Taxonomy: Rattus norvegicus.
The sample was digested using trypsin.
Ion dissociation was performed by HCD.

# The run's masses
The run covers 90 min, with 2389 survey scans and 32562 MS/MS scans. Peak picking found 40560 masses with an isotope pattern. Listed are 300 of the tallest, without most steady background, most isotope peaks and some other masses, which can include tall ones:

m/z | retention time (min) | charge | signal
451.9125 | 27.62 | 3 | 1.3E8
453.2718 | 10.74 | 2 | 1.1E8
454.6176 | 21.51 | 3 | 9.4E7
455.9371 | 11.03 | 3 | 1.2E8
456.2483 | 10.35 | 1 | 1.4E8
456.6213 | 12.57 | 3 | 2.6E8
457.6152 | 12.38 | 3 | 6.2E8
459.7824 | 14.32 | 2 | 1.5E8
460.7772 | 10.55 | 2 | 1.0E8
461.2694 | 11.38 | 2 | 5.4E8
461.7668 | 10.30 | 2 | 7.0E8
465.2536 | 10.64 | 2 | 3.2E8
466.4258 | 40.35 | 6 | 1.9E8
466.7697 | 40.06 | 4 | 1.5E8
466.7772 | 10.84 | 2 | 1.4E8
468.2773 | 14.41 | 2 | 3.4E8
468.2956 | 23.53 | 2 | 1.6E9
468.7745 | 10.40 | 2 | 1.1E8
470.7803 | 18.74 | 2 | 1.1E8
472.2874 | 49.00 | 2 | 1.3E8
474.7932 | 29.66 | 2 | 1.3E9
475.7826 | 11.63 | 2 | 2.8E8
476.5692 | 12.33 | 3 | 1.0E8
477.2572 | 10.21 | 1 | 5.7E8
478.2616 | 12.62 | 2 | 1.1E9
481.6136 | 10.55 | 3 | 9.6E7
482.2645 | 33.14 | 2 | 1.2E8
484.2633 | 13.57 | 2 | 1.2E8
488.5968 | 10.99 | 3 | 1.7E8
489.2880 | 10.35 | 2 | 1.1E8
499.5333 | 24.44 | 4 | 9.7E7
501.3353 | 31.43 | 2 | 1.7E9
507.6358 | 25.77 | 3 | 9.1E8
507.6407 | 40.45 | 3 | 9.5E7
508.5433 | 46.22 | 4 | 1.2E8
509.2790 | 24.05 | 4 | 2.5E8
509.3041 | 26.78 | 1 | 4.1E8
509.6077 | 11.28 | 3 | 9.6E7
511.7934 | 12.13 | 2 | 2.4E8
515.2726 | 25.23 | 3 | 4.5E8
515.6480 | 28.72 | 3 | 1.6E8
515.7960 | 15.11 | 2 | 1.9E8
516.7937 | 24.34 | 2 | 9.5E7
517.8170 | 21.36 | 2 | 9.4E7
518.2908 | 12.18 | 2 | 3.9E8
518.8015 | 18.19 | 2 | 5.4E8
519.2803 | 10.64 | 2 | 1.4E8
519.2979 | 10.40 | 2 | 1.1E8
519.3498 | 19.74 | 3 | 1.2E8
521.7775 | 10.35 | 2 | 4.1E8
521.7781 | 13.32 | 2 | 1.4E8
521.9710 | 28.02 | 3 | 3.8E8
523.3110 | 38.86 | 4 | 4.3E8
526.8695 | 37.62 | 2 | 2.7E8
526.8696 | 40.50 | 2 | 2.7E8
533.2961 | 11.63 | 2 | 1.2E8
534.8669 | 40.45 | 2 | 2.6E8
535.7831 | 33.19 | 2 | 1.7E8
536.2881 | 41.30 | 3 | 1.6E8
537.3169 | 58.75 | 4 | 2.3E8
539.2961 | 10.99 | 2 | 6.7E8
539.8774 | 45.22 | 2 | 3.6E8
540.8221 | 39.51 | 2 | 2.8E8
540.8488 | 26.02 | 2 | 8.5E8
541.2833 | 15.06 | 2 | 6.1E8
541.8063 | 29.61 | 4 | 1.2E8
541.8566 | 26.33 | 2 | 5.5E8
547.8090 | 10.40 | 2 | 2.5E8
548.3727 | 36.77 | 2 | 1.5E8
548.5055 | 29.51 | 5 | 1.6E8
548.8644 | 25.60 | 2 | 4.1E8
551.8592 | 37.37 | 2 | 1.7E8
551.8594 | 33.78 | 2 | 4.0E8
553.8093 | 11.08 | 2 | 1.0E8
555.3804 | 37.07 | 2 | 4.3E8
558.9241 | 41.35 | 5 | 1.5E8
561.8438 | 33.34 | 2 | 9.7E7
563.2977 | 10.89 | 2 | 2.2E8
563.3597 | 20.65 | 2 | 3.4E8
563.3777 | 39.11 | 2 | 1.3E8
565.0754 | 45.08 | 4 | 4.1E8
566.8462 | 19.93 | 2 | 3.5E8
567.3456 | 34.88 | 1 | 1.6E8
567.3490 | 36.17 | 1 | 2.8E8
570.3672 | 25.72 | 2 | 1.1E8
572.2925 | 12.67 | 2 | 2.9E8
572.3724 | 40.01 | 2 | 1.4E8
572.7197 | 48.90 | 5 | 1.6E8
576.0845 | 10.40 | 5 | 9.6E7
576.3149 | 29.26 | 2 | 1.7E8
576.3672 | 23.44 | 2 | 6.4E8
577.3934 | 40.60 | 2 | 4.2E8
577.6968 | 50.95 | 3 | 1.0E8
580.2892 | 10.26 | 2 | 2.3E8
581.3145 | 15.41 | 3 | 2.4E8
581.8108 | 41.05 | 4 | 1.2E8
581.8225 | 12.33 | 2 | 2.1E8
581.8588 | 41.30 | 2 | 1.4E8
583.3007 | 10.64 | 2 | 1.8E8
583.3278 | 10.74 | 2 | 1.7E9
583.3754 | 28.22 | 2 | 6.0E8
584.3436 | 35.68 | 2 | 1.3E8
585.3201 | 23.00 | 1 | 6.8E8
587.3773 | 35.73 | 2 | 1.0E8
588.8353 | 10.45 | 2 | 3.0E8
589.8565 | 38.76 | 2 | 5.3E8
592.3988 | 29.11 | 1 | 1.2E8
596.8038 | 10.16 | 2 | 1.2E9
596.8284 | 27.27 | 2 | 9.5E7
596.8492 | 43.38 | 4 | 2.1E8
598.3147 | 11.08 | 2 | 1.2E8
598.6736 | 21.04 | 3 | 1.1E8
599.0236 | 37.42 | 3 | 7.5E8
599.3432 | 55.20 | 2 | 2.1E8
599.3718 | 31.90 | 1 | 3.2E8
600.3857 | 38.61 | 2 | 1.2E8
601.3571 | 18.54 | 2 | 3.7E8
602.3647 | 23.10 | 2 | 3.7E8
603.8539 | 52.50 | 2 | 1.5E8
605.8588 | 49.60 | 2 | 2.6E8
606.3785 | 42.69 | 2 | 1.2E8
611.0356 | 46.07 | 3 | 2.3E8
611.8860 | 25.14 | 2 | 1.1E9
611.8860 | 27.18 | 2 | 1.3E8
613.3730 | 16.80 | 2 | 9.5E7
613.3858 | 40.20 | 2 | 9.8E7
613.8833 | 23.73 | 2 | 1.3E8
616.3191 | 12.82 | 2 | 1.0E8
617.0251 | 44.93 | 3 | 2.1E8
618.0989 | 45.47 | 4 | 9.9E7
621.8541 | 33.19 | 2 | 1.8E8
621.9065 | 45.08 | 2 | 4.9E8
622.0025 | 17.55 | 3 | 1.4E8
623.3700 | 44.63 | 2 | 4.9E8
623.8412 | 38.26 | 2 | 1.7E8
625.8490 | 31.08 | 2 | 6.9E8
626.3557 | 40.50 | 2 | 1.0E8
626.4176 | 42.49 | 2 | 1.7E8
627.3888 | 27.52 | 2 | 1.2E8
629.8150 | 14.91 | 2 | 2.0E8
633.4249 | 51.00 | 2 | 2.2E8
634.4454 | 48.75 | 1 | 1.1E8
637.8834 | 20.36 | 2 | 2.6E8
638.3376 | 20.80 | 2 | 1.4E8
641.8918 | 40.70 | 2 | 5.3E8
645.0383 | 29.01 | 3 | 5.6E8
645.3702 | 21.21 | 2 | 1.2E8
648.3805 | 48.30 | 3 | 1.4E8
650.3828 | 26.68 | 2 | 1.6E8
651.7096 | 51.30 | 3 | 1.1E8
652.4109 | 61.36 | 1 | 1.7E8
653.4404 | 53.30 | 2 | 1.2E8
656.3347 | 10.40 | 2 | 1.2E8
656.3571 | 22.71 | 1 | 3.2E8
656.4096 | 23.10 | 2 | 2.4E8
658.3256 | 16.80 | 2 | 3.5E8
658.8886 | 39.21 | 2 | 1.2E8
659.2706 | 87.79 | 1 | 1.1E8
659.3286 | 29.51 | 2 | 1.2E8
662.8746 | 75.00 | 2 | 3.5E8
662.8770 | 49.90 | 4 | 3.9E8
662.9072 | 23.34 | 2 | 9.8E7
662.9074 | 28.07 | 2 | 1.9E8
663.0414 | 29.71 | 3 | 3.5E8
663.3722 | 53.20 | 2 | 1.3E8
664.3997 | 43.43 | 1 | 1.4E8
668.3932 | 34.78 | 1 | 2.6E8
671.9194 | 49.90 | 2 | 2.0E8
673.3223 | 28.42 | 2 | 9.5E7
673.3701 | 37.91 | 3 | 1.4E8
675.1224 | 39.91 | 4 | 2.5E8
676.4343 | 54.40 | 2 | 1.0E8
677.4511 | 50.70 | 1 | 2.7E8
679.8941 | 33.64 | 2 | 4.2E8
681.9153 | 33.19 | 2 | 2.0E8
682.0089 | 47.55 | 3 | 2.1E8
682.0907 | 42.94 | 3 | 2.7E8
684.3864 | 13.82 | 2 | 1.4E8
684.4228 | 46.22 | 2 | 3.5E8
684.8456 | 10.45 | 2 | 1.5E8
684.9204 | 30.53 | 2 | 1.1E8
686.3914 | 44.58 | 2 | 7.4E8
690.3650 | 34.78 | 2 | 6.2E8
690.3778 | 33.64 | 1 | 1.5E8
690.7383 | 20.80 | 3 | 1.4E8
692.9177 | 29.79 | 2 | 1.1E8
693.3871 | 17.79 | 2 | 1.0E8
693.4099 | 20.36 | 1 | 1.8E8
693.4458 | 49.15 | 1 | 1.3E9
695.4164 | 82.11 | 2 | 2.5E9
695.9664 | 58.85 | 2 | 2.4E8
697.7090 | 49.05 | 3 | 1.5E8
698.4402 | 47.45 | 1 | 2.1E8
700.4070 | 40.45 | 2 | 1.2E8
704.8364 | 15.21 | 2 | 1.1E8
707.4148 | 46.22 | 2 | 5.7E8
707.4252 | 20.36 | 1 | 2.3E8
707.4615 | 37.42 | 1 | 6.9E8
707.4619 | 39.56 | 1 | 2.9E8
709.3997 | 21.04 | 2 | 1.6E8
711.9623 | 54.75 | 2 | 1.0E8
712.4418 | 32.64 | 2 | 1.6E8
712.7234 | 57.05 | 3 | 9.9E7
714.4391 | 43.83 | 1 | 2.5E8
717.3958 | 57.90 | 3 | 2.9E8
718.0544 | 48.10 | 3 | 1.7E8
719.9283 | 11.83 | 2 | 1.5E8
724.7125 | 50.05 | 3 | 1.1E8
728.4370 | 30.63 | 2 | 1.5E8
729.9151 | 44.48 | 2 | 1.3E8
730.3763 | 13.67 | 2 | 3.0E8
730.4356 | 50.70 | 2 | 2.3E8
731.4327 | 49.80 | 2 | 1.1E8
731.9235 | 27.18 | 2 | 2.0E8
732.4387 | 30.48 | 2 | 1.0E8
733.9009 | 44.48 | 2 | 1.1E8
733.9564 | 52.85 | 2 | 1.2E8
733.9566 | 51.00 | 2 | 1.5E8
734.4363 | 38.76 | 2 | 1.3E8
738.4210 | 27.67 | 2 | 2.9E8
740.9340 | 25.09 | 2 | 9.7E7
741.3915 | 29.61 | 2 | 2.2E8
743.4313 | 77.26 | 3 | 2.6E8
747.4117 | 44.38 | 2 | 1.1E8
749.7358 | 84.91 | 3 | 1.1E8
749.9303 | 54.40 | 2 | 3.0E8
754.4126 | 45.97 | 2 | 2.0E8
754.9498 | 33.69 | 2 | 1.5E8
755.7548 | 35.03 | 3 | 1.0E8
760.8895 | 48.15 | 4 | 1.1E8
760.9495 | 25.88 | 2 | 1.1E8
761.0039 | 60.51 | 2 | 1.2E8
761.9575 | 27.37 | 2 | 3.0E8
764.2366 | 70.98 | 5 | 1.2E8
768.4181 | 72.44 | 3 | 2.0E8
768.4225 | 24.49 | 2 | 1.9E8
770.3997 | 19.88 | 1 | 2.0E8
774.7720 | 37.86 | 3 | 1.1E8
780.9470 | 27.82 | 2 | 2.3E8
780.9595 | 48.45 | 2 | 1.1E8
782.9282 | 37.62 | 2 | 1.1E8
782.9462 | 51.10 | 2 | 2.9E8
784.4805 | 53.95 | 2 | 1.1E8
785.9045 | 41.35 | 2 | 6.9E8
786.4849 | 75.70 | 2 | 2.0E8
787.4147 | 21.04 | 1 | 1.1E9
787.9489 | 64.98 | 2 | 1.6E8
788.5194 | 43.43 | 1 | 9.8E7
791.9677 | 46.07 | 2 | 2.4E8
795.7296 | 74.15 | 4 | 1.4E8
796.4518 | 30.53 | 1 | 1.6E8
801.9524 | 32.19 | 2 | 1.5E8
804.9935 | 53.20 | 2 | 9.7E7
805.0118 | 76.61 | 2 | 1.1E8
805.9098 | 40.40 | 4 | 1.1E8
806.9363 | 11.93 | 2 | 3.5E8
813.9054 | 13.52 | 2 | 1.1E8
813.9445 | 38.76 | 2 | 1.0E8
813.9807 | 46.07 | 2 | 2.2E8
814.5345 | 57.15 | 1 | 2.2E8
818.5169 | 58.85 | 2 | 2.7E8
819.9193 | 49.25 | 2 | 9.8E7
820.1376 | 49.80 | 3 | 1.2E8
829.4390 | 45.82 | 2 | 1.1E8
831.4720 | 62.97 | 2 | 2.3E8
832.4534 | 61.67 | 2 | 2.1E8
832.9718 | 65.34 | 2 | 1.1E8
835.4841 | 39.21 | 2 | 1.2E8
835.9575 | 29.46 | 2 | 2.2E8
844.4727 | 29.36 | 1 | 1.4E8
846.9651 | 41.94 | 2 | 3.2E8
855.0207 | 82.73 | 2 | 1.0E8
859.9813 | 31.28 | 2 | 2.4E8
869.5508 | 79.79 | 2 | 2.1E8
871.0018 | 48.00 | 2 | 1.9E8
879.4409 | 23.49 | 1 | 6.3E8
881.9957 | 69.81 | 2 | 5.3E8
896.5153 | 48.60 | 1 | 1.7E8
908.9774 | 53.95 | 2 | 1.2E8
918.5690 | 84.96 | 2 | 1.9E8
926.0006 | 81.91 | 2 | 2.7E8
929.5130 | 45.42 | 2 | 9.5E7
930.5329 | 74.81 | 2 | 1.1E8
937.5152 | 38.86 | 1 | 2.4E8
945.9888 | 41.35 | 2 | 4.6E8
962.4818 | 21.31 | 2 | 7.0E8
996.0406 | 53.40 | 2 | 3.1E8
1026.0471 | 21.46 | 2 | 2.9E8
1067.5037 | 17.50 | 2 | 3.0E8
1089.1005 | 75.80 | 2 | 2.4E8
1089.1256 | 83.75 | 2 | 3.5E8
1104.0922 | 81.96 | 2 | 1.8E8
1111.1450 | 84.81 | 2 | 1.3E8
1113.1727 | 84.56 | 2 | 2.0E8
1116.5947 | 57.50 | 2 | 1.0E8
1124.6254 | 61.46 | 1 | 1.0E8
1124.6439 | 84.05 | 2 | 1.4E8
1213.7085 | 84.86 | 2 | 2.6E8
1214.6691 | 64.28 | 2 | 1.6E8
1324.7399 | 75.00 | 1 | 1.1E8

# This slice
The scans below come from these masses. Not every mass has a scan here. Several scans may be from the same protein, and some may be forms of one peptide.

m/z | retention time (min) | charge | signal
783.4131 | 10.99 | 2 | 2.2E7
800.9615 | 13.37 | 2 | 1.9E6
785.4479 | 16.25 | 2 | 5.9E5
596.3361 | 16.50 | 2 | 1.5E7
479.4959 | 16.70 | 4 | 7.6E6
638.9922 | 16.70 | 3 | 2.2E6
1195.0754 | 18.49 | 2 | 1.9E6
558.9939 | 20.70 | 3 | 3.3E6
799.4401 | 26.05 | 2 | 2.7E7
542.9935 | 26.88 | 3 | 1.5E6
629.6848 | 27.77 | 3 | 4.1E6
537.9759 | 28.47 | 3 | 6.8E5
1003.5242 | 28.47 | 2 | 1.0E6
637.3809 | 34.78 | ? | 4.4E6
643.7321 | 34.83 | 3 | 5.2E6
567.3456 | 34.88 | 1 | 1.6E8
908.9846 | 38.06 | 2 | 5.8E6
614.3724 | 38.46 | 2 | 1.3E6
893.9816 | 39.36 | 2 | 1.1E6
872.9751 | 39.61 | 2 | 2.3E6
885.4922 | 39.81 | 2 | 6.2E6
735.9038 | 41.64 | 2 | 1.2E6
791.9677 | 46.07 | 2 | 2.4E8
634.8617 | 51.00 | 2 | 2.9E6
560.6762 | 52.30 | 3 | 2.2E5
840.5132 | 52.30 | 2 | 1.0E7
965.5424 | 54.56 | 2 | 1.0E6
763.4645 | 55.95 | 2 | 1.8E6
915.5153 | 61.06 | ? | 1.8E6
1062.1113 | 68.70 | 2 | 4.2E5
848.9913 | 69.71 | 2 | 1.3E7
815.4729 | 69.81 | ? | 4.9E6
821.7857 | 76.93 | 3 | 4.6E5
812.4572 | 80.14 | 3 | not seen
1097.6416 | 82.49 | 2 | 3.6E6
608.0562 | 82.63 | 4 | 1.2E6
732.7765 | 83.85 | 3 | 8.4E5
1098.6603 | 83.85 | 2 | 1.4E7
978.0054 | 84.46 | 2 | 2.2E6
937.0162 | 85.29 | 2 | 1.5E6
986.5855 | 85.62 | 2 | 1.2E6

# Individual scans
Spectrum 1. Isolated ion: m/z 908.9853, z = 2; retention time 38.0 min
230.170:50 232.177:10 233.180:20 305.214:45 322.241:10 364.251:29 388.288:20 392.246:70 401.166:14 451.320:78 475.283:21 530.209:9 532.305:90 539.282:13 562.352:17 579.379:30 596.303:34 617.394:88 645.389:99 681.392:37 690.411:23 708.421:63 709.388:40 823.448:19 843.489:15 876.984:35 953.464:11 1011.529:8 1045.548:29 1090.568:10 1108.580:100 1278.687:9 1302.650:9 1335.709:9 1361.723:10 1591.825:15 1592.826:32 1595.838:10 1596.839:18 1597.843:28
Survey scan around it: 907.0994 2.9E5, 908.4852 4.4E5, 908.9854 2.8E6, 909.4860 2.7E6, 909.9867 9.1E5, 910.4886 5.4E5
Peaks accounted for: 451.32: y1 | 579.38: y2 | 708.42: y3 | 823.45: y4 | 1011.53: y6 | 1108.58: y7 | 1278.69: y9 | 392.25: b1 | 539.28: b2 | 596.30: b3 | 709.39: b4 | 562.35: y2-NH3 | 690.41: y3-H2O | 1090.57: y7-H2O | 1361.72: y10-CH4SO | 475.28: b2-CH4SO | 532.31: b3-CH4SO | 645.39: b4-CH4SO | 843.49: b6-CH4SO | 1045.55: b8-CH4SO | 1302.65: b10-CH4SO | 364.25: a1 | 681.39: a4 | 876.98: prec-CH4SO(2+) | 401.17: int. PTSD | 530.21: int. PTSDE | 305.21: cleaved tag
Rank 1: [+304.2071]-SM[+15.9949]GLPTSDEQK[+304.2071] 99%

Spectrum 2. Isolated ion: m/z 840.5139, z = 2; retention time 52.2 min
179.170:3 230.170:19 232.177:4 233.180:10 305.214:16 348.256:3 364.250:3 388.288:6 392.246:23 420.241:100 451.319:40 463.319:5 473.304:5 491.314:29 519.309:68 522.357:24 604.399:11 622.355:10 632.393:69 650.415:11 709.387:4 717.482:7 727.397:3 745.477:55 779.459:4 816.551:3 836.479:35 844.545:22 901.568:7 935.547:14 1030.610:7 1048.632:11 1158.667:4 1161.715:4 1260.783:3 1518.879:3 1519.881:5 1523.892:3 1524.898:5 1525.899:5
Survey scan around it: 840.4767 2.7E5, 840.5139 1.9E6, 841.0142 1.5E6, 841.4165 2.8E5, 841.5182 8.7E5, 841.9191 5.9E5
Peaks accounted for: 451.32: y1 | 522.36: y2 | 650.42: y3 | 779.46: y4 | 836.48: y5 | 935.55: y6 | 1048.63: y7 | 1161.72: y8 | 1260.78: y9 | 420.24: b1 | 519.31: b2 | 632.39: b3 | 745.48: b4 | 844.55: b5 | 901.57: b6 | 1030.61: b7 | 1158.67: b8 | 392.25: a1 | 491.31: a2 | 604.40: a3 | 717.48: a4 | 816.55: a5 | 305.21: cleaved tag
Rank 1: [+304.2071]-DVILVGEQAK[+304.2071] 99%

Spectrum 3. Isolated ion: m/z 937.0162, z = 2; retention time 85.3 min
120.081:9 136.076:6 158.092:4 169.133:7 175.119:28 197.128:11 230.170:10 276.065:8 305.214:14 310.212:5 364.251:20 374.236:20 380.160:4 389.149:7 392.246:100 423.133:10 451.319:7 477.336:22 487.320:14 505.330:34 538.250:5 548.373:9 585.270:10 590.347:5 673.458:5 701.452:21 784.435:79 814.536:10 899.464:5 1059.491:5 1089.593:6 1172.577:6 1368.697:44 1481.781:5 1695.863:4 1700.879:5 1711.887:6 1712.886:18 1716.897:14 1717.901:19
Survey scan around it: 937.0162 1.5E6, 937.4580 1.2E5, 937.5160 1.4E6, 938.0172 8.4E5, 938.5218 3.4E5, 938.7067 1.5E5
Peaks accounted for: 175.12: y1 | 784.44: y6 | 899.46: y7 | 1059.49: y8 | 1172.58: y9 | 1368.70: y11 | 1481.78: y12 | 392.25: b1 | 505.33: b2 | 701.45: b4 | 814.54: b5 | 1089.59: b7 | 158.09: y1-NH3 | 487.32: b2-H2O | 364.25: a1 | 477.34: a2 | 673.46: a4 | 169.13: int. PV-CO | 197.13: int. PV | 276.07: int. C[+57.0215]D | 310.21: int. IPV | 389.15: int. IC[+57.0215]D | 423.13: int. C[+57.0215]DF | 585.27: int. PVIC[+57.0215]D | 120.08: immonium F | 136.08: immonium Y | 305.21: cleaved tag
Rank 1: [+304.2071]-SIPVIC[+57.0215]DFYSLVR 99%

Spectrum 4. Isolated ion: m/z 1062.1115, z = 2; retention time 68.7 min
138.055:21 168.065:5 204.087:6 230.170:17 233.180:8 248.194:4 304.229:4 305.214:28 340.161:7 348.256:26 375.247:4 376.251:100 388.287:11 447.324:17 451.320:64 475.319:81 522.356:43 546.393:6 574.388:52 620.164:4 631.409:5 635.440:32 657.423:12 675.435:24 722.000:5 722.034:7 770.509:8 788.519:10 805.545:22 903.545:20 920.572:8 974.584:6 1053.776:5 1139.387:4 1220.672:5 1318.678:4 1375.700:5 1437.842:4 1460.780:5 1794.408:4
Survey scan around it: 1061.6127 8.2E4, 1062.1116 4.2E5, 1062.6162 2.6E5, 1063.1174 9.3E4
Peaks accounted for: 451.32: y1 | 522.36: y2 | 635.44: y3 | 805.55: y5 | 920.57: y6 | 1220.67: y9 | 376.25: b1 | 475.32: b2 | 574.39: b3 | 675.44: b4 | 788.52: b5 | 903.55: b6 | 974.58: b7 | 1318.68: b10 | 1375.70: b11 | 657.42: b4-H2O | 770.51: b5-H2O | 348.26: a1 | 447.32: a2 | 546.39: a3 | 305.21: cleaved tag
Rank 1: [+304.2071]-AVVTLDANDDGILAK[+304.2071] 99%

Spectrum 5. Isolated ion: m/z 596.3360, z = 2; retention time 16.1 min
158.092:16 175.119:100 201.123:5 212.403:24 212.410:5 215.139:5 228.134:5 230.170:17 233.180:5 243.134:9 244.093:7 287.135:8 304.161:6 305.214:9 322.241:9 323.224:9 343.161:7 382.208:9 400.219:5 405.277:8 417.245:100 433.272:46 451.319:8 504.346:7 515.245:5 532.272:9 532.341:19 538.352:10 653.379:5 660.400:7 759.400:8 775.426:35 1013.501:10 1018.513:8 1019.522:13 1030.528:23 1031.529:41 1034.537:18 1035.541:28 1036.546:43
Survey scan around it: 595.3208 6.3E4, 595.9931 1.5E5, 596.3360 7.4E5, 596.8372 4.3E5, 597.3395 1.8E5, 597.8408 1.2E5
Peaks accounted for: 175.12: y1 | 304.16: y2 | 417.25: y3 | 532.27: y4 | 759.40: y6 | 433.27: b1 | 532.34: b2 | 660.40: b3 | 775.43: b4 | 158.09: y1-NH3 | 287.14: y2-NH3 | 400.22: y3-NH3 | 515.25: y4-NH3 | 405.28: a1 | 504.35: a2 | 215.14: int. LE-CO | 228.13: int. VQ | 243.13: int. LE | 244.09: int. QD | 343.16: int. VQD | 305.21: cleaved tag
Rank 1: [+304.2071]-QVQDLER 90%

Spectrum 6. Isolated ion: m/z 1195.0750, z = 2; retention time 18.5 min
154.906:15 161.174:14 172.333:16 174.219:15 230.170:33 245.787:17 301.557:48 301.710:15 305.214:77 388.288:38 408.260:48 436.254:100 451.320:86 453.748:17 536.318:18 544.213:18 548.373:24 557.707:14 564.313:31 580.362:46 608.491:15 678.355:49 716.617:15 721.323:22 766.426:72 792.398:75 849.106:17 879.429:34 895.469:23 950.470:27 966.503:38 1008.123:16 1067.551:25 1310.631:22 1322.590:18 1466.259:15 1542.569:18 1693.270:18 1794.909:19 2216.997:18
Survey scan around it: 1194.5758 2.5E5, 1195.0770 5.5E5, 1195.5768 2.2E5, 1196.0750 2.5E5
Peaks accounted for: 451.32: y1 | 580.36: y2 | 766.43: y4 | 895.47: y5 | 966.50: y6 | 1067.55: y7 | 1310.63: y9 | 436.25: b1 | 564.31: b2 | 678.36: b3 | 792.40: b4 | 879.43: b5 | 950.47: b6 | 1322.59: b9 | 408.26: a1 | 536.32: a2 | 305.21: cleaved tag
Rank 1: [+304.2071]-MQNNSAENETAEGEEK[+304.2071] 99%

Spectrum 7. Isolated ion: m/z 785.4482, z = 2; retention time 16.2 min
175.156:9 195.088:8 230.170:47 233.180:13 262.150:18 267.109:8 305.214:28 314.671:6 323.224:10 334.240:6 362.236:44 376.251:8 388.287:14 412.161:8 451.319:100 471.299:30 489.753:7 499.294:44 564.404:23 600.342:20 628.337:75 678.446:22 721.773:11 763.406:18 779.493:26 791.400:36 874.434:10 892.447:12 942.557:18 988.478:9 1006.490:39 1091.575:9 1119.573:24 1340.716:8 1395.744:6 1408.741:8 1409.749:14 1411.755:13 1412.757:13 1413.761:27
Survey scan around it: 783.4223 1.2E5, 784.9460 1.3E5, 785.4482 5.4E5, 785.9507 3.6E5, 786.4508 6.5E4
Peaks accounted for: 451.32: y1 | 564.40: y2 | 678.45: y3 | 779.49: y4 | 942.56: y5 | 362.24: b1 | 499.29: b2 | 628.34: b3 | 791.40: b4 | 892.45: b5 | 1006.49: b6 | 1119.57: b7 | 874.43: b5-H2O | 988.48: b6-H2O | 334.24: a1 | 471.30: a2 | 600.34: a3 | 763.41: a4 | 1091.58: a7 | 267.11: int. HE | 305.21: cleaved tag
Rank 1: [+304.2071]-GHEYTNIK[+304.2071] 99%

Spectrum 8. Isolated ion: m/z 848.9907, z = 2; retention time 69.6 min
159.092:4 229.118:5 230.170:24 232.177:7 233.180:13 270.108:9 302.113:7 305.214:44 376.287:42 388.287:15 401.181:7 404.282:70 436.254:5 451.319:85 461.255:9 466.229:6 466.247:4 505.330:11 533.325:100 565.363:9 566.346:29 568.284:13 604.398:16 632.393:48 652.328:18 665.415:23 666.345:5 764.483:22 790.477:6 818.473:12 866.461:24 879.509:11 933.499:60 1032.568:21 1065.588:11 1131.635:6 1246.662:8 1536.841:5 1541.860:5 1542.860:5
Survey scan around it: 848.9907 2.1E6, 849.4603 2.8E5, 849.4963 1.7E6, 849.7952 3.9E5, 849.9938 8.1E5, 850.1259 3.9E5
Peaks accounted for: 451.32: y1 | 566.35: y2 | 665.42: y3 | 764.48: y4 | 879.51: y5 | 1065.59: y6 | 404.28: b1 | 533.33: b2 | 632.39: b3 | 818.47: b4 | 933.50: b5 | 1032.57: b6 | 1131.64: b7 | 1246.66: b8 | 376.29: a1 | 505.33: a2 | 604.40: a3 | 790.48: a4 | 229.12: int. EV | 302.11: int. WD | 401.18: int. VWD | 159.09: immonium W | 305.21: cleaved tag
Rank 1: [+304.2071]-VEVWDVVDK[+304.2071] 99%

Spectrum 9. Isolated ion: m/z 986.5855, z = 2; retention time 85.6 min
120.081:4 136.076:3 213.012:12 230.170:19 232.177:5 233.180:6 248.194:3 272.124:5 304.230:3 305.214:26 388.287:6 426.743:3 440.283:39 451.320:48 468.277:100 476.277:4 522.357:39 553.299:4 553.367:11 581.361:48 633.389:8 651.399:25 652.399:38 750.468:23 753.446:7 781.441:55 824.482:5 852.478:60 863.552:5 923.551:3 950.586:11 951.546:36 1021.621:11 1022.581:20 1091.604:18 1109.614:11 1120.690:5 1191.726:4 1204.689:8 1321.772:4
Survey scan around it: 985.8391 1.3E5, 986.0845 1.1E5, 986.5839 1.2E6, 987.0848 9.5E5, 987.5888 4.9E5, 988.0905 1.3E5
Peaks accounted for: 451.32: y1 | 522.36: y2 | 651.40: y3 | 750.47: y4 | 863.55: y5 | 950.59: y6 | 1021.62: y7 | 1120.69: y8 | 1191.73: y9 | 468.28: b1 | 581.36: b2 | 652.40: b3 | 781.44: b4 | 852.48: b5 | 951.55: b6 | 1022.58: b7 | 1109.61: b8 | 1321.77: b10 | 633.39: y3-H2O | 1091.60: b8-H2O | 1204.69: b9-H2O | 440.28: a1 | 553.37: a2 | 753.45: a4 | 824.48: a5 | 923.55: a6 | 272.12: int. AEA | 136.08: immonium Y | 305.21: cleaved tag
Rank 1: [+304.2071]-YIAEAVASIVEAK[+304.2071] 99%

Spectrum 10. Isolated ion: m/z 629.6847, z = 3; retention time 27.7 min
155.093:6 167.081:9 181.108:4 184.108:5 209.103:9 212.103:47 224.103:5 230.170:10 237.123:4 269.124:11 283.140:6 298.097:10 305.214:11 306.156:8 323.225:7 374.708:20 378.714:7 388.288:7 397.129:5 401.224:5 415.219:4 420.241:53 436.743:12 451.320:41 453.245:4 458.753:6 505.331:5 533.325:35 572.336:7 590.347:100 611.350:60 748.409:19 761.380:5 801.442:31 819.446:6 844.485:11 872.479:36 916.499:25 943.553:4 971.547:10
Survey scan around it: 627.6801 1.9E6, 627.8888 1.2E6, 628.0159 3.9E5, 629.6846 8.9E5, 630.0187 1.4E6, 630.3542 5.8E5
Peaks accounted for: 451.32: y1 | 611.35: y2 | 748.41: y3 | 374.71: y3(2+) | 819.45: y4 | 916.50: y5 | 458.75: y5(2+) | 420.24: b1 | 533.33: b2 | 590.35: b3 | 801.44: b5 | 872.48: b6 | 971.55: b7 | 572.34: b3-H2O | 505.33: a2 | 844.49: a6 | 943.55: a7 | 181.11: int. AH-CO | 184.11: int. PN-CO | 209.10: int. AH | 212.10: int. PN | 269.12: int. GPN | 283.14: int. PNA | 298.10: int. HC[+57.0215] | 306.16: int. PAH | 305.21: cleaved tag
Rank 1: [+304.2071]-DLGPNAVPAHC[+57.0215]K[+304.2071] 99%

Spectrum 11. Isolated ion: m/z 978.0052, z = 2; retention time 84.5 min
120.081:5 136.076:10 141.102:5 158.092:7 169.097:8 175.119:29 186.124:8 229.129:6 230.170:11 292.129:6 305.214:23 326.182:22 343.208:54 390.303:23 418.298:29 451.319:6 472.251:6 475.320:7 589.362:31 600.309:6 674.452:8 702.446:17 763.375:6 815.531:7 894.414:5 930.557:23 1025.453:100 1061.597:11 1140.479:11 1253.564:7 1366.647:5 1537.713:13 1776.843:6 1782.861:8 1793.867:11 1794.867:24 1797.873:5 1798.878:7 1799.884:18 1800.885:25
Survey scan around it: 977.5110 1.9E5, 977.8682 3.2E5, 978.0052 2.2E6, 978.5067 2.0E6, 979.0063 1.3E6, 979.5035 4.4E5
Peaks accounted for: 175.12: y1 | 343.21: y3 | 472.25: y4 | 600.31: y5 | 763.38: y6 | 894.41: y7 | 1025.45: y8 | 1140.48: y9 | 1253.56: y10 | 1366.65: y11 | 1537.71: y13 | 418.30: b1 | 475.32: b2 | 589.36: b3 | 702.45: b4 | 815.53: b5 | 930.56: b6 | 1061.60: b7 | 158.09: y1-NH3 | 229.13: y2-NH3 | 326.18: y3-NH3 | 390.30: a1 | 674.45: a4 | 141.10: int. PA-CO | 169.10: int. PA | 292.13: int. YQ | 136.08: immonium Y | 305.21: cleaved tag
Rank 1: [+304.2071]-LGNLLDMMYQEPAR 99%

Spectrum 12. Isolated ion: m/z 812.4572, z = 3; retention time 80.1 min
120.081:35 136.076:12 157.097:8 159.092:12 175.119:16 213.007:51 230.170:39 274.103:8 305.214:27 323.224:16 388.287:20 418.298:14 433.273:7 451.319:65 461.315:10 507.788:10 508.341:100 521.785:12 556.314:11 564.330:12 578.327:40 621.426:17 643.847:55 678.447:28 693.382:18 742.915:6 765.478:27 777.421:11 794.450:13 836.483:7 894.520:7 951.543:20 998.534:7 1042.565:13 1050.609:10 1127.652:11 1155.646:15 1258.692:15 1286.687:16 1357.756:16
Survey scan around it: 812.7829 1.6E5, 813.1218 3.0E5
Peaks accounted for: 451.32: y1 | 508.34: y2 | 621.43: y3 | 678.45: y4 | 765.48: y5 | 894.52: y6 | 951.54: y7 | 1050.61: y8 | 461.32: b1 | 794.45: b4 | 1042.57: b6 | 521.79: b6(2+) | 1155.65: b7 | 578.33: b7(2+) | 1286.69: b8 | 643.85: b8(2+) | 693.38: b9(2+) | 742.92: b10(2+) | 777.42: b4-NH3 | 1127.65: a7 | 1258.69: a8 | 157.10: int. VG | 274.10: int. GES | 120.08: immonium F | 305.21: cleaved tag
Rank 1: [+304.2071]-RGFEFTLMVVGESGLGK[+304.2071] 99%

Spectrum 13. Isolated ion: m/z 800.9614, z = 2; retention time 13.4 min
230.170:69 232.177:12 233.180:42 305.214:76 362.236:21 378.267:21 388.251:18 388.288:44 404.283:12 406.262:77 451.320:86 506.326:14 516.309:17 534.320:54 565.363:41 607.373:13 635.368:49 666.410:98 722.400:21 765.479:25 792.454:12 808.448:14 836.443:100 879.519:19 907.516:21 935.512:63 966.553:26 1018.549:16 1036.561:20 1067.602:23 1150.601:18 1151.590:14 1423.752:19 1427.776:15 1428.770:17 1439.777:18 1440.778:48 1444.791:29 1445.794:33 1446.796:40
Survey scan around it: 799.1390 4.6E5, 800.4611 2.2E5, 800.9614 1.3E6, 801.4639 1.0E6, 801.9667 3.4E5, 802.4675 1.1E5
Peaks accounted for: 451.32: y1 | 565.36: y2 | 666.41: y3 | 765.48: y4 | 879.52: y5 | 966.55: y6 | 1067.60: y7 | 406.26: b1 | 534.32: b2 | 635.37: b3 | 722.40: b4 | 836.44: b5 | 935.51: b6 | 1036.56: b7 | 1150.60: b8 | 516.31: b2-H2O | 1018.55: b7-H2O | 378.27: a1 | 506.33: a2 | 607.37: a3 | 808.45: a5 | 907.52: a6 | 792.45: prec-NH3(2+) | 305.21: cleaved tag
Rank 1: [+304.2071]-TQTSNVTNK[+304.2071] 99%

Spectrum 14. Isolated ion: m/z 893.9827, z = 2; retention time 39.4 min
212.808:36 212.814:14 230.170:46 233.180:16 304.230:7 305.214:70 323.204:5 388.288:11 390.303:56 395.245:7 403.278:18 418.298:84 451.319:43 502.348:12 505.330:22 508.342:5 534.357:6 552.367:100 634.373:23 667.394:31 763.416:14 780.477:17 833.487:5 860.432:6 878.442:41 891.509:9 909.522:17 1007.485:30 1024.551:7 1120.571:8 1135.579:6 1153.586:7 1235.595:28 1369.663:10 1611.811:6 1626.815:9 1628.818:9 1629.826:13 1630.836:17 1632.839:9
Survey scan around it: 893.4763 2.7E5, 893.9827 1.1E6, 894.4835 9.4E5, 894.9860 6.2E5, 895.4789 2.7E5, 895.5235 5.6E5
Peaks accounted for: 451.32: y1 | 552.37: y2 | 667.39: y3 | 780.48: y4 | 909.52: y5 | 1024.55: y6 | 1153.59: y7 | 1369.66: y9 | 418.30: b1 | 505.33: b2 | 634.37: b3 | 763.42: b4 | 878.44: b5 | 1007.49: b6 | 1120.57: b7 | 1235.60: b8 | 534.36: y2-H2O | 891.51: y5-H2O | 1135.58: y7-H2O | 860.43: b5-H2O | 390.30: a1 | 305.21: cleaved tag
Rank 1: [+304.2071]-ISEEDELDTK[+304.2071] 99%

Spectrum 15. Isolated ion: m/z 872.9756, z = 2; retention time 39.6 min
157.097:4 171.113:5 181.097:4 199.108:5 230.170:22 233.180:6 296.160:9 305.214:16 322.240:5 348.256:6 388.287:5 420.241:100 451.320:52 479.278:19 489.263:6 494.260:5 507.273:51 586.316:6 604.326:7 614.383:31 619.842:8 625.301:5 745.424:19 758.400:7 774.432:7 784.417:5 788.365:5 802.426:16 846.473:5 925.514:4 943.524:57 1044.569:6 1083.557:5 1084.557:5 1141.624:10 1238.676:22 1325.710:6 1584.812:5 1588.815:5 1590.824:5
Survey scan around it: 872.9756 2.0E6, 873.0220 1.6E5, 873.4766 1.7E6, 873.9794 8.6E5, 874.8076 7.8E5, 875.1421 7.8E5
Peaks accounted for: 451.32: y1 | 614.38: y2 | 745.42: y3 | 846.47: y4 | 943.52: y5 | 1044.57: y6 | 1141.62: y7 | 1238.68: y8 | 619.84: y8(2+) | 1325.71: y9 | 420.24: b1 | 507.27: b2 | 604.33: b3 | 802.43: b5 | 925.51: y5-H2O | 489.26: b2-H2O | 586.32: b3-H2O | 784.42: b5-H2O | 479.28: a2 | 774.43: a5 | 171.11: int. PT-CO | 181.10: int. PT-H2O | 199.11: int. PT | 296.16: int. PPT | 494.26: int. PPTPT | 625.30: int. PPTPTM | 305.21: cleaved tag
Rank 1: [+304.2071]-DSPPTPTMYK[+304.2071] 99%

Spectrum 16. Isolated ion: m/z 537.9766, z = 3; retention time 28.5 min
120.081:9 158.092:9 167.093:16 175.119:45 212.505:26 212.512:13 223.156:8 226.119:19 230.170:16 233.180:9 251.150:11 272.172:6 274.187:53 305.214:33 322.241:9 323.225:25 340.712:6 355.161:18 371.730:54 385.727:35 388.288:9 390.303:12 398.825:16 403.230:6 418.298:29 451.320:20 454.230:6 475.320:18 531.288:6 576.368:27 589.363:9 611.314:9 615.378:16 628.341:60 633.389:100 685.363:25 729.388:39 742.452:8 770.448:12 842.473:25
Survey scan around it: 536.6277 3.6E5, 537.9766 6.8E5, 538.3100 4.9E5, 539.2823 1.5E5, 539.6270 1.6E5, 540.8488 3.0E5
Peaks accounted for: 175.12: y1 | 274.19: y2 | 403.23: y3 | 531.29: y4 | 628.34: y5 | 729.39: y6 | 842.47: y7 | 418.30: b1 | 475.32: b2 | 576.37: b3 | 633.39: b4 | 770.45: b5 | 385.73: b5(2+) | 158.09: y1-NH3 | 611.31: y5-NH3 | 615.38: b4-H2O | 390.30: a1 | 742.45: a5 | 223.16: int. HL-CO | 226.12: int. PQ | 251.15: int. HL | 355.16: int. PQE | 454.23: int. PQEV | 305.21: cleaved tag
Rank 1: [+304.2071]-LGTGHLTPQEVR 99%

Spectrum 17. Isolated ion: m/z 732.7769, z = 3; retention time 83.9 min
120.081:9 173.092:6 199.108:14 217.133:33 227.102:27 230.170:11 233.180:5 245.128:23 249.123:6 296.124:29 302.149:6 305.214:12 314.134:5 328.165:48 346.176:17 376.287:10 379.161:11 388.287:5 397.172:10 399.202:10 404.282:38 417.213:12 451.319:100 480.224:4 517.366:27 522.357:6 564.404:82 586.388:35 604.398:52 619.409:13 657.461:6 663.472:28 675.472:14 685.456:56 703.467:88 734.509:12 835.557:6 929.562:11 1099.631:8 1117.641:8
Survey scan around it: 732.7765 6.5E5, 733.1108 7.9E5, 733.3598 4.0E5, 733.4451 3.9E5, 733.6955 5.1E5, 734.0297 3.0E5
Peaks accounted for: 451.32: y1 | 564.40: y2 | 663.47: y3 | 734.51: y4 | 835.56: y5 | 404.28: b1 | 517.37: b2 | 604.40: b3 | 703.47: b4 | 929.56: b6 | 1117.64: b8 | 586.39: b3-H2O | 685.46: b4-H2O | 1099.63: b8-H2O | 376.29: a1 | 675.47: a4 | 173.09: int. TA | 199.11: int. TP | 217.13: int. PF-CO | 227.10: int. PE | 245.13: int. PF | 249.12: int. FT | 296.12: int. PES-H2O | 314.13: int. PES | 328.17: int. TPF-H2O | 346.18: int. TPF | 417.21: int. PFTA | 120.08: immonium F | 305.21: cleaved tag
Rank 1: [+304.2071]-VLSVPESTPFTAVLK[+304.2071] 99%

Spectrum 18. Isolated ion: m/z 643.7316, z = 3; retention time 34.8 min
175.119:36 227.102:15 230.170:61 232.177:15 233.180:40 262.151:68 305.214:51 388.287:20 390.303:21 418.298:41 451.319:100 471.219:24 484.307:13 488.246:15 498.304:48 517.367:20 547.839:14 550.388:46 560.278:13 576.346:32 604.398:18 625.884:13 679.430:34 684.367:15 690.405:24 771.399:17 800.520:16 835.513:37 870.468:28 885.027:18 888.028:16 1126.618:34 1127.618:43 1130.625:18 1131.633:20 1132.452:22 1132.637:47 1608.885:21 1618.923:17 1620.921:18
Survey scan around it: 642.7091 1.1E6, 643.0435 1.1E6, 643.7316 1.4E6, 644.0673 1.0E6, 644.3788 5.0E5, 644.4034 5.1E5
Peaks accounted for: 451.32: y1 | 550.39: y2 | 679.43: y3 | 835.51: y5 | 498.30: b3(2+) | 547.84: b4(2+) | 576.35: b5(2+) | 625.88: b6(2+) | 690.41: b7(2+) | 305.21: cleaved tag
Rank 1: [+304.2071]-K[+304.2071]EEVGVEVK[+304.2071] 99%

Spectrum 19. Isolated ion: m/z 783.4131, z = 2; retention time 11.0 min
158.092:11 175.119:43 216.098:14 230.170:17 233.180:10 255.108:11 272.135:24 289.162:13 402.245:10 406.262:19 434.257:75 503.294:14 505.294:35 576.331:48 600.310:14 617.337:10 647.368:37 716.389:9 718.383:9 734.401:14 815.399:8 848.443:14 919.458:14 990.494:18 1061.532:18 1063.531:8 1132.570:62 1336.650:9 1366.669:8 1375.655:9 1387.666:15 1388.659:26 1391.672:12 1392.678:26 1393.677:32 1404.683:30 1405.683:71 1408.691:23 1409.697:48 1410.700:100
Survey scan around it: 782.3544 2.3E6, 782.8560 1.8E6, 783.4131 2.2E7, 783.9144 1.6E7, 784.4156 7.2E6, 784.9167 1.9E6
Peaks accounted for: 175.12: y1 | 289.16: y2 | 402.25: y3 | 503.29: y4 | 617.34: y5 | 718.38: y6 | 919.46: y8 | 990.49: y9 | 1061.53: y10 | 1132.57: y11 | 434.26: b1 | 505.29: b2 | 576.33: b3 | 647.37: b4 | 734.40: b5 | 848.44: b6 | 1063.53: b8 | 158.09: y1-NH3 | 272.14: y2-NH3 | 600.31: y5-NH3 | 815.40: y7-NH3 | 716.39: b5-H2O | 406.26: a1 | 216.10: int. NT
Rank 1: [+304.2071]-EAAASNTNTLNR 99%

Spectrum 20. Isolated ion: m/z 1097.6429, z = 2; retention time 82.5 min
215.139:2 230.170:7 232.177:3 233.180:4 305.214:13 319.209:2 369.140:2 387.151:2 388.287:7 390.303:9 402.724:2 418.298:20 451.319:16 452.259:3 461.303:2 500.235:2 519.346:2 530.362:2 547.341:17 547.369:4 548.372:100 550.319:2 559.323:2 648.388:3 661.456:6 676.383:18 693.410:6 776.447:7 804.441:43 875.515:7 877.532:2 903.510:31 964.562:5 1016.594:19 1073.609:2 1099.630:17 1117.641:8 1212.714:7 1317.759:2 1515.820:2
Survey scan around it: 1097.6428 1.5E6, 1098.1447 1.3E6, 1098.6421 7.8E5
Peaks accounted for: 451.32: y1 | 548.37: y2 | 661.46: y3 | 877.53: y5 | 964.56: y6 | 418.30: b1 | 547.34: b2 | 676.38: b3 | 804.44: b4 | 903.51: b5 | 1016.59: b6 | 1117.64: b7 | 1317.76: b9 | 530.36: y2-H2O | 1099.63: b7-H2O | 1212.71: b8-H2O | 1515.82: b11-H2O | 390.30: a1 | 519.35: a2 | 648.39: a3 | 776.45: a4 | 875.52: a5 | 215.14: int. LT | 369.14: int. EEQ-H2O | 387.15: int. EEQ | 305.21: cleaved tag
Rank 1: [+304.2071]-LEEQVLTISSEIPK[+304.2071] 99%

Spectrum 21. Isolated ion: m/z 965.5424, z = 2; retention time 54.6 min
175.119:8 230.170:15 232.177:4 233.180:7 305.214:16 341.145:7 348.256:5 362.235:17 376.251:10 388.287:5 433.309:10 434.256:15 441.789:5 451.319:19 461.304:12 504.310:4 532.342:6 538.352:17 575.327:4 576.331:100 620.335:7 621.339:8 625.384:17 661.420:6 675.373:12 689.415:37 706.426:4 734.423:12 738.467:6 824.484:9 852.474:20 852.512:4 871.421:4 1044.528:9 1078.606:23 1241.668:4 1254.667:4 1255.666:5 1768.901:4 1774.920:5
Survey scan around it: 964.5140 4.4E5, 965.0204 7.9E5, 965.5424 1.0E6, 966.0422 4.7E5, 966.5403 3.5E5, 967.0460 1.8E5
Peaks accounted for: 451.32: y1 | 538.35: y2 | 625.38: y3 | 738.47: y4 | 852.51: y5 | 1078.61: y7 | 1241.67: y8 | 621.34: y8(2+) | 362.24: b1 | 461.30: b2 | 576.33: b3 | 689.42: b4 | 852.47: b5 | 433.31: a2 | 661.42: a4 | 824.48: a5 | 341.15: int. PEN | 305.21: cleaved tag
Rank 1: [+304.2071]-GVDIYPENLSSK[+304.2071] 99%

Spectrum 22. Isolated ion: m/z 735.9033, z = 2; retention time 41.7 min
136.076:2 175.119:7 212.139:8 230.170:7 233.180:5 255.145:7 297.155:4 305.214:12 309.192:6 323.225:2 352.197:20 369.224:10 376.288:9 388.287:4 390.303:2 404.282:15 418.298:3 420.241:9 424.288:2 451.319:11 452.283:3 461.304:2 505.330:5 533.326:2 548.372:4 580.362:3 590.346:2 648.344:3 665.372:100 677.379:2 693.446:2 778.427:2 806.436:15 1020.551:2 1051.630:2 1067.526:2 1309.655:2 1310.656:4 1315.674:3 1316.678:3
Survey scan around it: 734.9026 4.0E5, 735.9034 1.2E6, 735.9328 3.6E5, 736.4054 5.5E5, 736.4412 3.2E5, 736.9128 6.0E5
Peaks accounted for: 175.12: y1 | 369.22: y3 | 665.37: y6 | 1067.53: y9 | 404.28: b1 | 505.33: b2 | 806.44: b4 | 255.15: y2-NH3 | 352.20: y3-NH3 | 648.34: y6-NH3 | 376.29: a1 | 297.16: int. PAQ | 305.21: cleaved tag
Rank 1: [+304.2071]-VTWDPAQPPR 98%

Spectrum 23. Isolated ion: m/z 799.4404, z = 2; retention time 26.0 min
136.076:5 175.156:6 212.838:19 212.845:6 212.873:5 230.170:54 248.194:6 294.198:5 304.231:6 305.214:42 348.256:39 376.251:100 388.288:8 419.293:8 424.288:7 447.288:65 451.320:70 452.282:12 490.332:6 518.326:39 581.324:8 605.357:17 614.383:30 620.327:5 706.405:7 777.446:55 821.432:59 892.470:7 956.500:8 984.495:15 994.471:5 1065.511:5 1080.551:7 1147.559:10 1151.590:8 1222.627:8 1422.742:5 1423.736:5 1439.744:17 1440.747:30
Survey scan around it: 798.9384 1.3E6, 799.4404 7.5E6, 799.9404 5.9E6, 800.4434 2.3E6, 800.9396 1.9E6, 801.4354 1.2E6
Peaks accounted for: 451.32: y1 | 614.38: y2 | 777.45: y3 | 892.47: y4 | 1080.55: y6 | 1151.59: y7 | 1222.63: y8 | 376.25: b1 | 447.29: b2 | 518.33: b3 | 605.36: b4 | 706.41: b5 | 821.43: b6 | 984.50: b7 | 1147.56: b8 | 348.26: a1 | 419.29: a2 | 490.33: a3 | 956.50: a7 | 136.08: immonium Y | 305.21: cleaved tag
Rank 1: [+304.2071]-AAASTDYYK[+304.2071] 99%

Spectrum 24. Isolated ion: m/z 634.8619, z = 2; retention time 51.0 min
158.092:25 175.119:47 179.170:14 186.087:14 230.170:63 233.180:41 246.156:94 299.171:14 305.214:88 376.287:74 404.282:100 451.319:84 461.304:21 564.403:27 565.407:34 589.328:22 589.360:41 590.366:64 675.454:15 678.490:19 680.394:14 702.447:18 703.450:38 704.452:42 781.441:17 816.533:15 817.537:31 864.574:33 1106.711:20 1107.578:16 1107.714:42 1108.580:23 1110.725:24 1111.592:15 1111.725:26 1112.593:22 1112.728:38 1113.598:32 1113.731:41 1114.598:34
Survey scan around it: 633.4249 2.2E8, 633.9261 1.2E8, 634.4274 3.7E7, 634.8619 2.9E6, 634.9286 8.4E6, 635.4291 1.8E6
Peaks accounted for: 175.12: y1 | 246.16: y2 | 589.33: y5 | 404.28: b1 | 680.39: b3 | 781.44: b4 | 158.09: y1-NH3 | 376.29: a1 | 305.21: cleaved tag
Rank 1: [+304.2071]-VFETLEAR 99%

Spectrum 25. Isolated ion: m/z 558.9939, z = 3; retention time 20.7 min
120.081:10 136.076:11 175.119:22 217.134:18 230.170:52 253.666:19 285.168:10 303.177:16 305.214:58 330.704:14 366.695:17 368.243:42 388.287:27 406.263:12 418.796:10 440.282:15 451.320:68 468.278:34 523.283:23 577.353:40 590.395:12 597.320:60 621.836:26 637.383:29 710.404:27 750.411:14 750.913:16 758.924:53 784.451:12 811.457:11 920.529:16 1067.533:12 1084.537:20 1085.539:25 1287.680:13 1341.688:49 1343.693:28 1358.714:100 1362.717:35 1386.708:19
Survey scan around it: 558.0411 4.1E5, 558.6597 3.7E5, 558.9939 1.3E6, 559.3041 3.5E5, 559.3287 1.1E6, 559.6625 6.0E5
Peaks accounted for: 451.32: y1 | 368.24: y3(2+) | 468.28: b1 | 597.32: b2 | 710.40: b3 | 811.46: b4 | 590.40: y2-NH3 | 440.28: a1 | 136.08: immonium Y | 305.21: cleaved tag
Rank 1: [+304.2071]-YEITEQRK[+304.2071] 99%

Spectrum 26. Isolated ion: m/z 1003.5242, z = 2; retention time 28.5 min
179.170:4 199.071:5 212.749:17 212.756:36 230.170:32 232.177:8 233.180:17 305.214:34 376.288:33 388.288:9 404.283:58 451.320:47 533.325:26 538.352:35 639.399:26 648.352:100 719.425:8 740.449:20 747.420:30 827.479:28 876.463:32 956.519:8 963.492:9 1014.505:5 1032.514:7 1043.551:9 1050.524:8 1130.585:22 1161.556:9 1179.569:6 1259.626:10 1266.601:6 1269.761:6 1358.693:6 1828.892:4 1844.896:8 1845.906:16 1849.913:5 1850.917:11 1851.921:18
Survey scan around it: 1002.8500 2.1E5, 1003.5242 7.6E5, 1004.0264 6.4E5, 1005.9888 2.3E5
Peaks accounted for: 451.32: y1 | 538.35: y2 | 639.40: y3 | 740.45: y4 | 827.48: y5 | 956.52: y6 | 1043.55: y7 | 1130.59: y8 | 1259.63: y9 | 1358.69: y10 | 404.28: b1 | 533.33: b2 | 648.35: b3 | 747.42: b4 | 876.46: b5 | 963.49: b6 | 1050.52: b7 | 1179.57: b8 | 1266.60: b9 | 1032.51: b7-H2O | 1161.56: b8-H2O | 376.29: a1 | 719.43: a4 | 305.21: cleaved tag
Rank 1: [+304.2071]-VEDVESSESTTSK[+304.2071] 99%

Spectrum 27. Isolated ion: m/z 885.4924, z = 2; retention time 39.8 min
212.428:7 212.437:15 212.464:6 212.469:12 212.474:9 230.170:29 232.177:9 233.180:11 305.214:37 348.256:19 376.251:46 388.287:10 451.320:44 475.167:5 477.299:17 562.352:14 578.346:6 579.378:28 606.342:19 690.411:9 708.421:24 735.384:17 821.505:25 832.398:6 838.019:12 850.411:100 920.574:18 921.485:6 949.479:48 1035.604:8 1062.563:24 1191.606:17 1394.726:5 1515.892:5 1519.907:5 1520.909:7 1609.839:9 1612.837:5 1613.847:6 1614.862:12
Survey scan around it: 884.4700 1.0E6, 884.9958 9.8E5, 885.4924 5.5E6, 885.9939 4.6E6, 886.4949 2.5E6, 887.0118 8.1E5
Peaks accounted for: 451.32: y1 | 579.38: y2 | 708.42: y3 | 821.51: y4 | 920.57: y5 | 1035.60: y6 | 1394.73: y9 | 376.25: b1 | 477.30: b2 | 606.34: b3 | 735.38: b4 | 850.41: b5 | 949.48: b6 | 1062.56: b7 | 1191.61: b8 | 562.35: y2-NH3 | 690.41: y3-H2O | 832.40: b5-H2O | 348.26: a1 | 578.35: a3 | 921.49: a6 | 475.17: int. TEED | 305.21: cleaved tag
Rank 1: [+304.2071]-ATEEDVLEQK[+304.2071] 99%

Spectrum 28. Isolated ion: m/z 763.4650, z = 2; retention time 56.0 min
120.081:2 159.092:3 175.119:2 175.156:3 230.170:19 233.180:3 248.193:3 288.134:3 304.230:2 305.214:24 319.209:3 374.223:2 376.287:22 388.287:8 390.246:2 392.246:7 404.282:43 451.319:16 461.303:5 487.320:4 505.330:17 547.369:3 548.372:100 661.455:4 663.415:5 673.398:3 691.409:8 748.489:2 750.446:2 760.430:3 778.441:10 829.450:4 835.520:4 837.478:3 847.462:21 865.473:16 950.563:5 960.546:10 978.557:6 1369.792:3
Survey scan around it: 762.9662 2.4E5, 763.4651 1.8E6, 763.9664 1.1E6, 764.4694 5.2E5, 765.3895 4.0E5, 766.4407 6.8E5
Peaks accounted for: 451.32: y1 | 548.37: y2 | 661.46: y3 | 748.49: y4 | 835.52: y5 | 404.28: b1 | 505.33: b2 | 691.41: b3 | 778.44: b4 | 865.47: b5 | 978.56: b6 | 487.32: b2-H2O | 673.40: b3-H2O | 760.43: b4-H2O | 847.46: b5-H2O | 960.55: b6-H2O | 376.29: a1 | 663.42: a3 | 750.45: a4 | 837.48: a5 | 950.56: a6 | 288.13: int. TW | 159.09: immonium W | 305.21: cleaved tag
Rank 1: [+304.2071]-VTWSSIPK[+304.2071] 99%

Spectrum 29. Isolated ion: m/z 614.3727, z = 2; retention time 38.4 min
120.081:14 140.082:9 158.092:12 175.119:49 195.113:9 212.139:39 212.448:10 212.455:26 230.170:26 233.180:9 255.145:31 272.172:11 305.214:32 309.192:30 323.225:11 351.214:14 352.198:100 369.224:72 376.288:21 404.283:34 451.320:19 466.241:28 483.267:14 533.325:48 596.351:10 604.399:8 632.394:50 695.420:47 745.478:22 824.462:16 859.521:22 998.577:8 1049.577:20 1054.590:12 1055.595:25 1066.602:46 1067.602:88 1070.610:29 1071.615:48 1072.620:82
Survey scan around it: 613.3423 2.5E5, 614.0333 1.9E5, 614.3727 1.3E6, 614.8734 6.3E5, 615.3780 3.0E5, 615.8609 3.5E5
Peaks accounted for: 175.12: y1 | 272.17: y2 | 369.22: y3 | 483.27: y4 | 596.35: y5 | 695.42: y6 | 824.46: y7 | 404.28: b1 | 533.33: b2 | 632.39: b3 | 745.48: b4 | 859.52: b5 | 158.09: y1-NH3 | 255.15: y2-NH3 | 351.21: y3-H2O | 352.20: y3-NH3 | 466.24: y4-NH3 | 376.29: a1 | 604.40: a3 | 195.11: int. PP | 305.21: cleaved tag
Rank 1: [+304.2071]-VEVLNPPR 99%

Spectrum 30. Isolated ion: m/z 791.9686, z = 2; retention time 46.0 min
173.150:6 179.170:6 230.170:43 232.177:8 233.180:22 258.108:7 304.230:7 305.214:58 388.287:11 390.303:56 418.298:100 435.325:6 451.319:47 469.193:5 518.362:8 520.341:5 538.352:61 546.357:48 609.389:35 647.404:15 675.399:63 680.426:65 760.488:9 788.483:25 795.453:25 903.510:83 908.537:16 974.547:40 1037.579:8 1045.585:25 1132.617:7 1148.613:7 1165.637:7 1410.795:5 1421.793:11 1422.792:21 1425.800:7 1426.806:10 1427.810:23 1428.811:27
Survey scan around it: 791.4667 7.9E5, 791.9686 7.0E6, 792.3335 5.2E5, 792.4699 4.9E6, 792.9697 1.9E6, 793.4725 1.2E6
Peaks accounted for: 451.32: y1 | 538.35: y2 | 609.39: y3 | 680.43: y4 | 795.45: y5 | 908.54: y6 | 1037.58: y7 | 1165.64: y8 | 418.30: b1 | 546.36: b2 | 675.40: b3 | 788.48: b4 | 903.51: b5 | 974.55: b6 | 1045.59: b7 | 1132.62: b8 | 520.34: y2-H2O | 1148.61: y8-NH3 | 390.30: a1 | 518.36: a2 | 647.40: a3 | 760.49: a4 | 258.11: int. QE | 305.21: cleaved tag
Rank 1: [+304.2071]-LQELDAASK[+304.2071] 99%

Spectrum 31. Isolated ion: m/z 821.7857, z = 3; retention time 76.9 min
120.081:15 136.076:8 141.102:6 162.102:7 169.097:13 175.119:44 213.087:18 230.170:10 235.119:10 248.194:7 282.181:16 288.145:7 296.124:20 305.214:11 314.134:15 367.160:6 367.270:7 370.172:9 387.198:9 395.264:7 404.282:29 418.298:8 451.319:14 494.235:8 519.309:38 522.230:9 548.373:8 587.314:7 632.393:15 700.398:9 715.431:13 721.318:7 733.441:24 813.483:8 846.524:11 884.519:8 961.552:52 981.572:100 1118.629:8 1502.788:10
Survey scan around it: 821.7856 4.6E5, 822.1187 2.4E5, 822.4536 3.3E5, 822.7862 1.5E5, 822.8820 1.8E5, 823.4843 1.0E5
Peaks accounted for: 175.12: y1 | 387.20: y3 | 587.31: y5 | 700.40: y6 | 813.48: y7 | 884.52: y8 | 981.57: y9 | 1118.63: y10 | 1502.79: y14 | 404.28: b1 | 519.31: b2 | 632.39: b3 | 733.44: b4 | 846.52: b5 | 961.55: b6 | 370.17: y3-NH3 | 715.43: b4-H2O | 141.10: int. PA-CO | 169.10: int. PA | 213.09: int. DP | 235.12: int. HP | 282.18: int. PAL | 296.12: int. PDT-H2O | 314.13: int. PDT | 395.26: int. PALL | 522.23: int. PDTAH | 305.21: cleaved tag
Rank 1: [+304.2071]-VDLTLDPDTAHPALLLSPDR 99%

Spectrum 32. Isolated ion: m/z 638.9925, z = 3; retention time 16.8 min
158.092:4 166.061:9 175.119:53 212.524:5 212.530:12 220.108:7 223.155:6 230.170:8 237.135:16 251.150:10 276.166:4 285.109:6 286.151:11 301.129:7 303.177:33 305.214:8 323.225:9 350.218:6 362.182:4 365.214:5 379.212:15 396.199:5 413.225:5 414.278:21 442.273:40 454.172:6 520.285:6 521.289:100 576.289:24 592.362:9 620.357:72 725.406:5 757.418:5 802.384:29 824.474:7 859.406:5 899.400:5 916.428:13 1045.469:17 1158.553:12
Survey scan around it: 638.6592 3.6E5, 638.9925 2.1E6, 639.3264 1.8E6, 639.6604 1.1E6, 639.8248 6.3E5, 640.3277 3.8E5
Peaks accounted for: 175.12: y1 | 276.17: y2 | 413.23: y3 | 576.29: y4 | 802.38: y6 | 916.43: y7 | 1045.47: y8 | 1158.55: y9 | 521.29: b2 | 620.36: b3 | 757.42: b4 | 379.21: b4(2+) | 158.09: y1-NH3 | 396.20: y3-NH3 | 899.40: y7-NH3 | 592.36: a3 | 223.16: int. HL-CO | 237.14: int. VH | 251.15: int. HL | 301.13: int. YH | 350.22: int. VHL | 305.21: cleaved tag
Rank 1: [+304.2071]-TDVHLENPEYHTR 99%

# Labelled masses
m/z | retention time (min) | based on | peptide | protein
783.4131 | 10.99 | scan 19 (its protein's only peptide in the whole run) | [+304.2071]-EAAASNTNTLNR | Cacng8 (rests on one peptide)
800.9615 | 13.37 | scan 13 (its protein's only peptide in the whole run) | [+304.2071]-TQTSNVTNK[+304.2071] | Ralyl (rests on one peptide)
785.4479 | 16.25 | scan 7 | [+304.2071]-GHEYTNIK[+304.2071] | Ptpn11
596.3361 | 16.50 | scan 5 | [+304.2071]-QVQDLER | Upf2
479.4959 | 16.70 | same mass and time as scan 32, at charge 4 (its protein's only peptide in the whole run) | [+304.2071]-TDVHLENPEYHTR | Garnl3 (rests on one peptide)
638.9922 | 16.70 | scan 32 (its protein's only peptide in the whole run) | [+304.2071]-TDVHLENPEYHTR | Garnl3 (rests on one peptide)
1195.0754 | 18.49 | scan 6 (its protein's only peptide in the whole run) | [+304.2071]-MQNNSAENETAEGEEK[+304.2071] | Cald1 (rests on one peptide)
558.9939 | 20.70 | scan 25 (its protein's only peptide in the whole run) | [+304.2071]-YEITEQRK[+304.2071] | Rpl6 (rests on one peptide)
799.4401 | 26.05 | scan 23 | [+304.2071]-AAASTDYYK[+304.2071] | Pdha1
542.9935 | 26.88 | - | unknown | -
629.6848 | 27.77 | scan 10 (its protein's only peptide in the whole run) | [+304.2071]-DLGPNAVPAHC[+57.0215]K[+304.2071] | Pcdh10 (rests on one peptide)
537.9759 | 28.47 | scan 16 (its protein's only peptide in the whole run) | [+304.2071]-LGTGHLTPQEVR | Letmd1 (rests on one peptide)
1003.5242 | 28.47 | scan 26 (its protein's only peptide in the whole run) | [+304.2071]-VEDVESSESTTSK[+304.2071] | Ahctf1 (rests on one peptide)
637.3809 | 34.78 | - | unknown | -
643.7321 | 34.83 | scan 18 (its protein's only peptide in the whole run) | [+304.2071]-K[+304.2071]EEVGVEVK[+304.2071] | Fbxo21 (rests on one peptide)
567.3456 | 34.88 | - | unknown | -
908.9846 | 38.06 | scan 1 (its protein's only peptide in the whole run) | [+304.2071]-SM[+15.9949]GLPTSDEQK[+304.2071] | Nudc (rests on one peptide)
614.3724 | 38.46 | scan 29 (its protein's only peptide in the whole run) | [+304.2071]-VEVLNPPR | Ublcp1 (rests on one peptide)
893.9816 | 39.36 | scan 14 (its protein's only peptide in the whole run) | [+304.2071]-ISEEDELDTK[+304.2071] | Pea15 (rests on one peptide)
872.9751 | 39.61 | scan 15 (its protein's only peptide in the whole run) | [+304.2071]-DSPPTPTMYK[+304.2071] | Zdhhc5 (rests on one peptide)
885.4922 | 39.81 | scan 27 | [+304.2071]-ATEEDVLEQK[+304.2071] | Antithrombin-III (A6ID68)
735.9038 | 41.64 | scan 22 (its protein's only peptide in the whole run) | [+304.2071]-VTWDPAQPPR | Cyp2d4 (rests on one peptide)
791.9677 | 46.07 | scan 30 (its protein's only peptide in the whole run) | [+304.2071]-LQELDAASK[+304.2071] | Cltb (rests on one peptide)
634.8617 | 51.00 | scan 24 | [+304.2071]-VFETLEAR | Nfkb1
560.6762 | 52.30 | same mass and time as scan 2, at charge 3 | [+304.2071]-DVILVGEQAK[+304.2071] | Gucy1a2
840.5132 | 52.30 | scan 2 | [+304.2071]-DVILVGEQAK[+304.2071] | Gucy1a2
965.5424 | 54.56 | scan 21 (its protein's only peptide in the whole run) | [+304.2071]-GVDIYPENLSSK[+304.2071] | Syt4 (rests on one peptide)
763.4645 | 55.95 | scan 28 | [+304.2071]-VTWSSIPK[+304.2071] | Chl1
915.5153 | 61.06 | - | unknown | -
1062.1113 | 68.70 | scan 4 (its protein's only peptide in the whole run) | [+304.2071]-AVVTLDANDDGILAK[+304.2071] | Pdhx (rests on one peptide)
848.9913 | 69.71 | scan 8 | [+304.2071]-VEVWDVVDK[+304.2071] | Rabl6
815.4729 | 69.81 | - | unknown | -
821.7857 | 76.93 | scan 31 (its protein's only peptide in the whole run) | [+304.2071]-VDLTLDPDTAHPALLLSPDR | Trim41 (rests on one peptide)
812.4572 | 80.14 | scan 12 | [+304.2071]-RGFEFTLMVVGESGLGK[+304.2071] | Septin7
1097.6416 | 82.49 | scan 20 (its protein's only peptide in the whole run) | [+304.2071]-LEEQVLTISSEIPK[+304.2071] | Rint1 (rests on one peptide)
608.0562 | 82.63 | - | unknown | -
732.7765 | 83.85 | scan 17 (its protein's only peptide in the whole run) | [+304.2071]-VLSVPESTPFTAVLK[+304.2071] | Ufm1 (rests on one peptide)
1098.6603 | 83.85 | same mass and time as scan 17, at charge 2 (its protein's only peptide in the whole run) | [+304.2071]-VLSVPESTPFTAVLK[+304.2071] | Ufm1 (rests on one peptide)
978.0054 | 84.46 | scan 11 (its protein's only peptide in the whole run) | [+304.2071]-LGNLLDMMYQEPAR | Dguok (rests on one peptide)
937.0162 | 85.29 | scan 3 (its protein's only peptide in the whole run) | [+304.2071]-SIPVIC[+57.0215]DFYSLVR | Hsdl1 (rests on one peptide)
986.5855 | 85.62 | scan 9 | [+304.2071]-YIAEAVASIVEAK[+304.2071] | Upf2

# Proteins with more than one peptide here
- Scans 5 and 9: 2 peptides of UPF2, regulator of nonsense mediated mRNA decay (Upf2, A0ABK0L3P4). These scans cover residues 208-220 and 1005-1011 of its 1277 residues.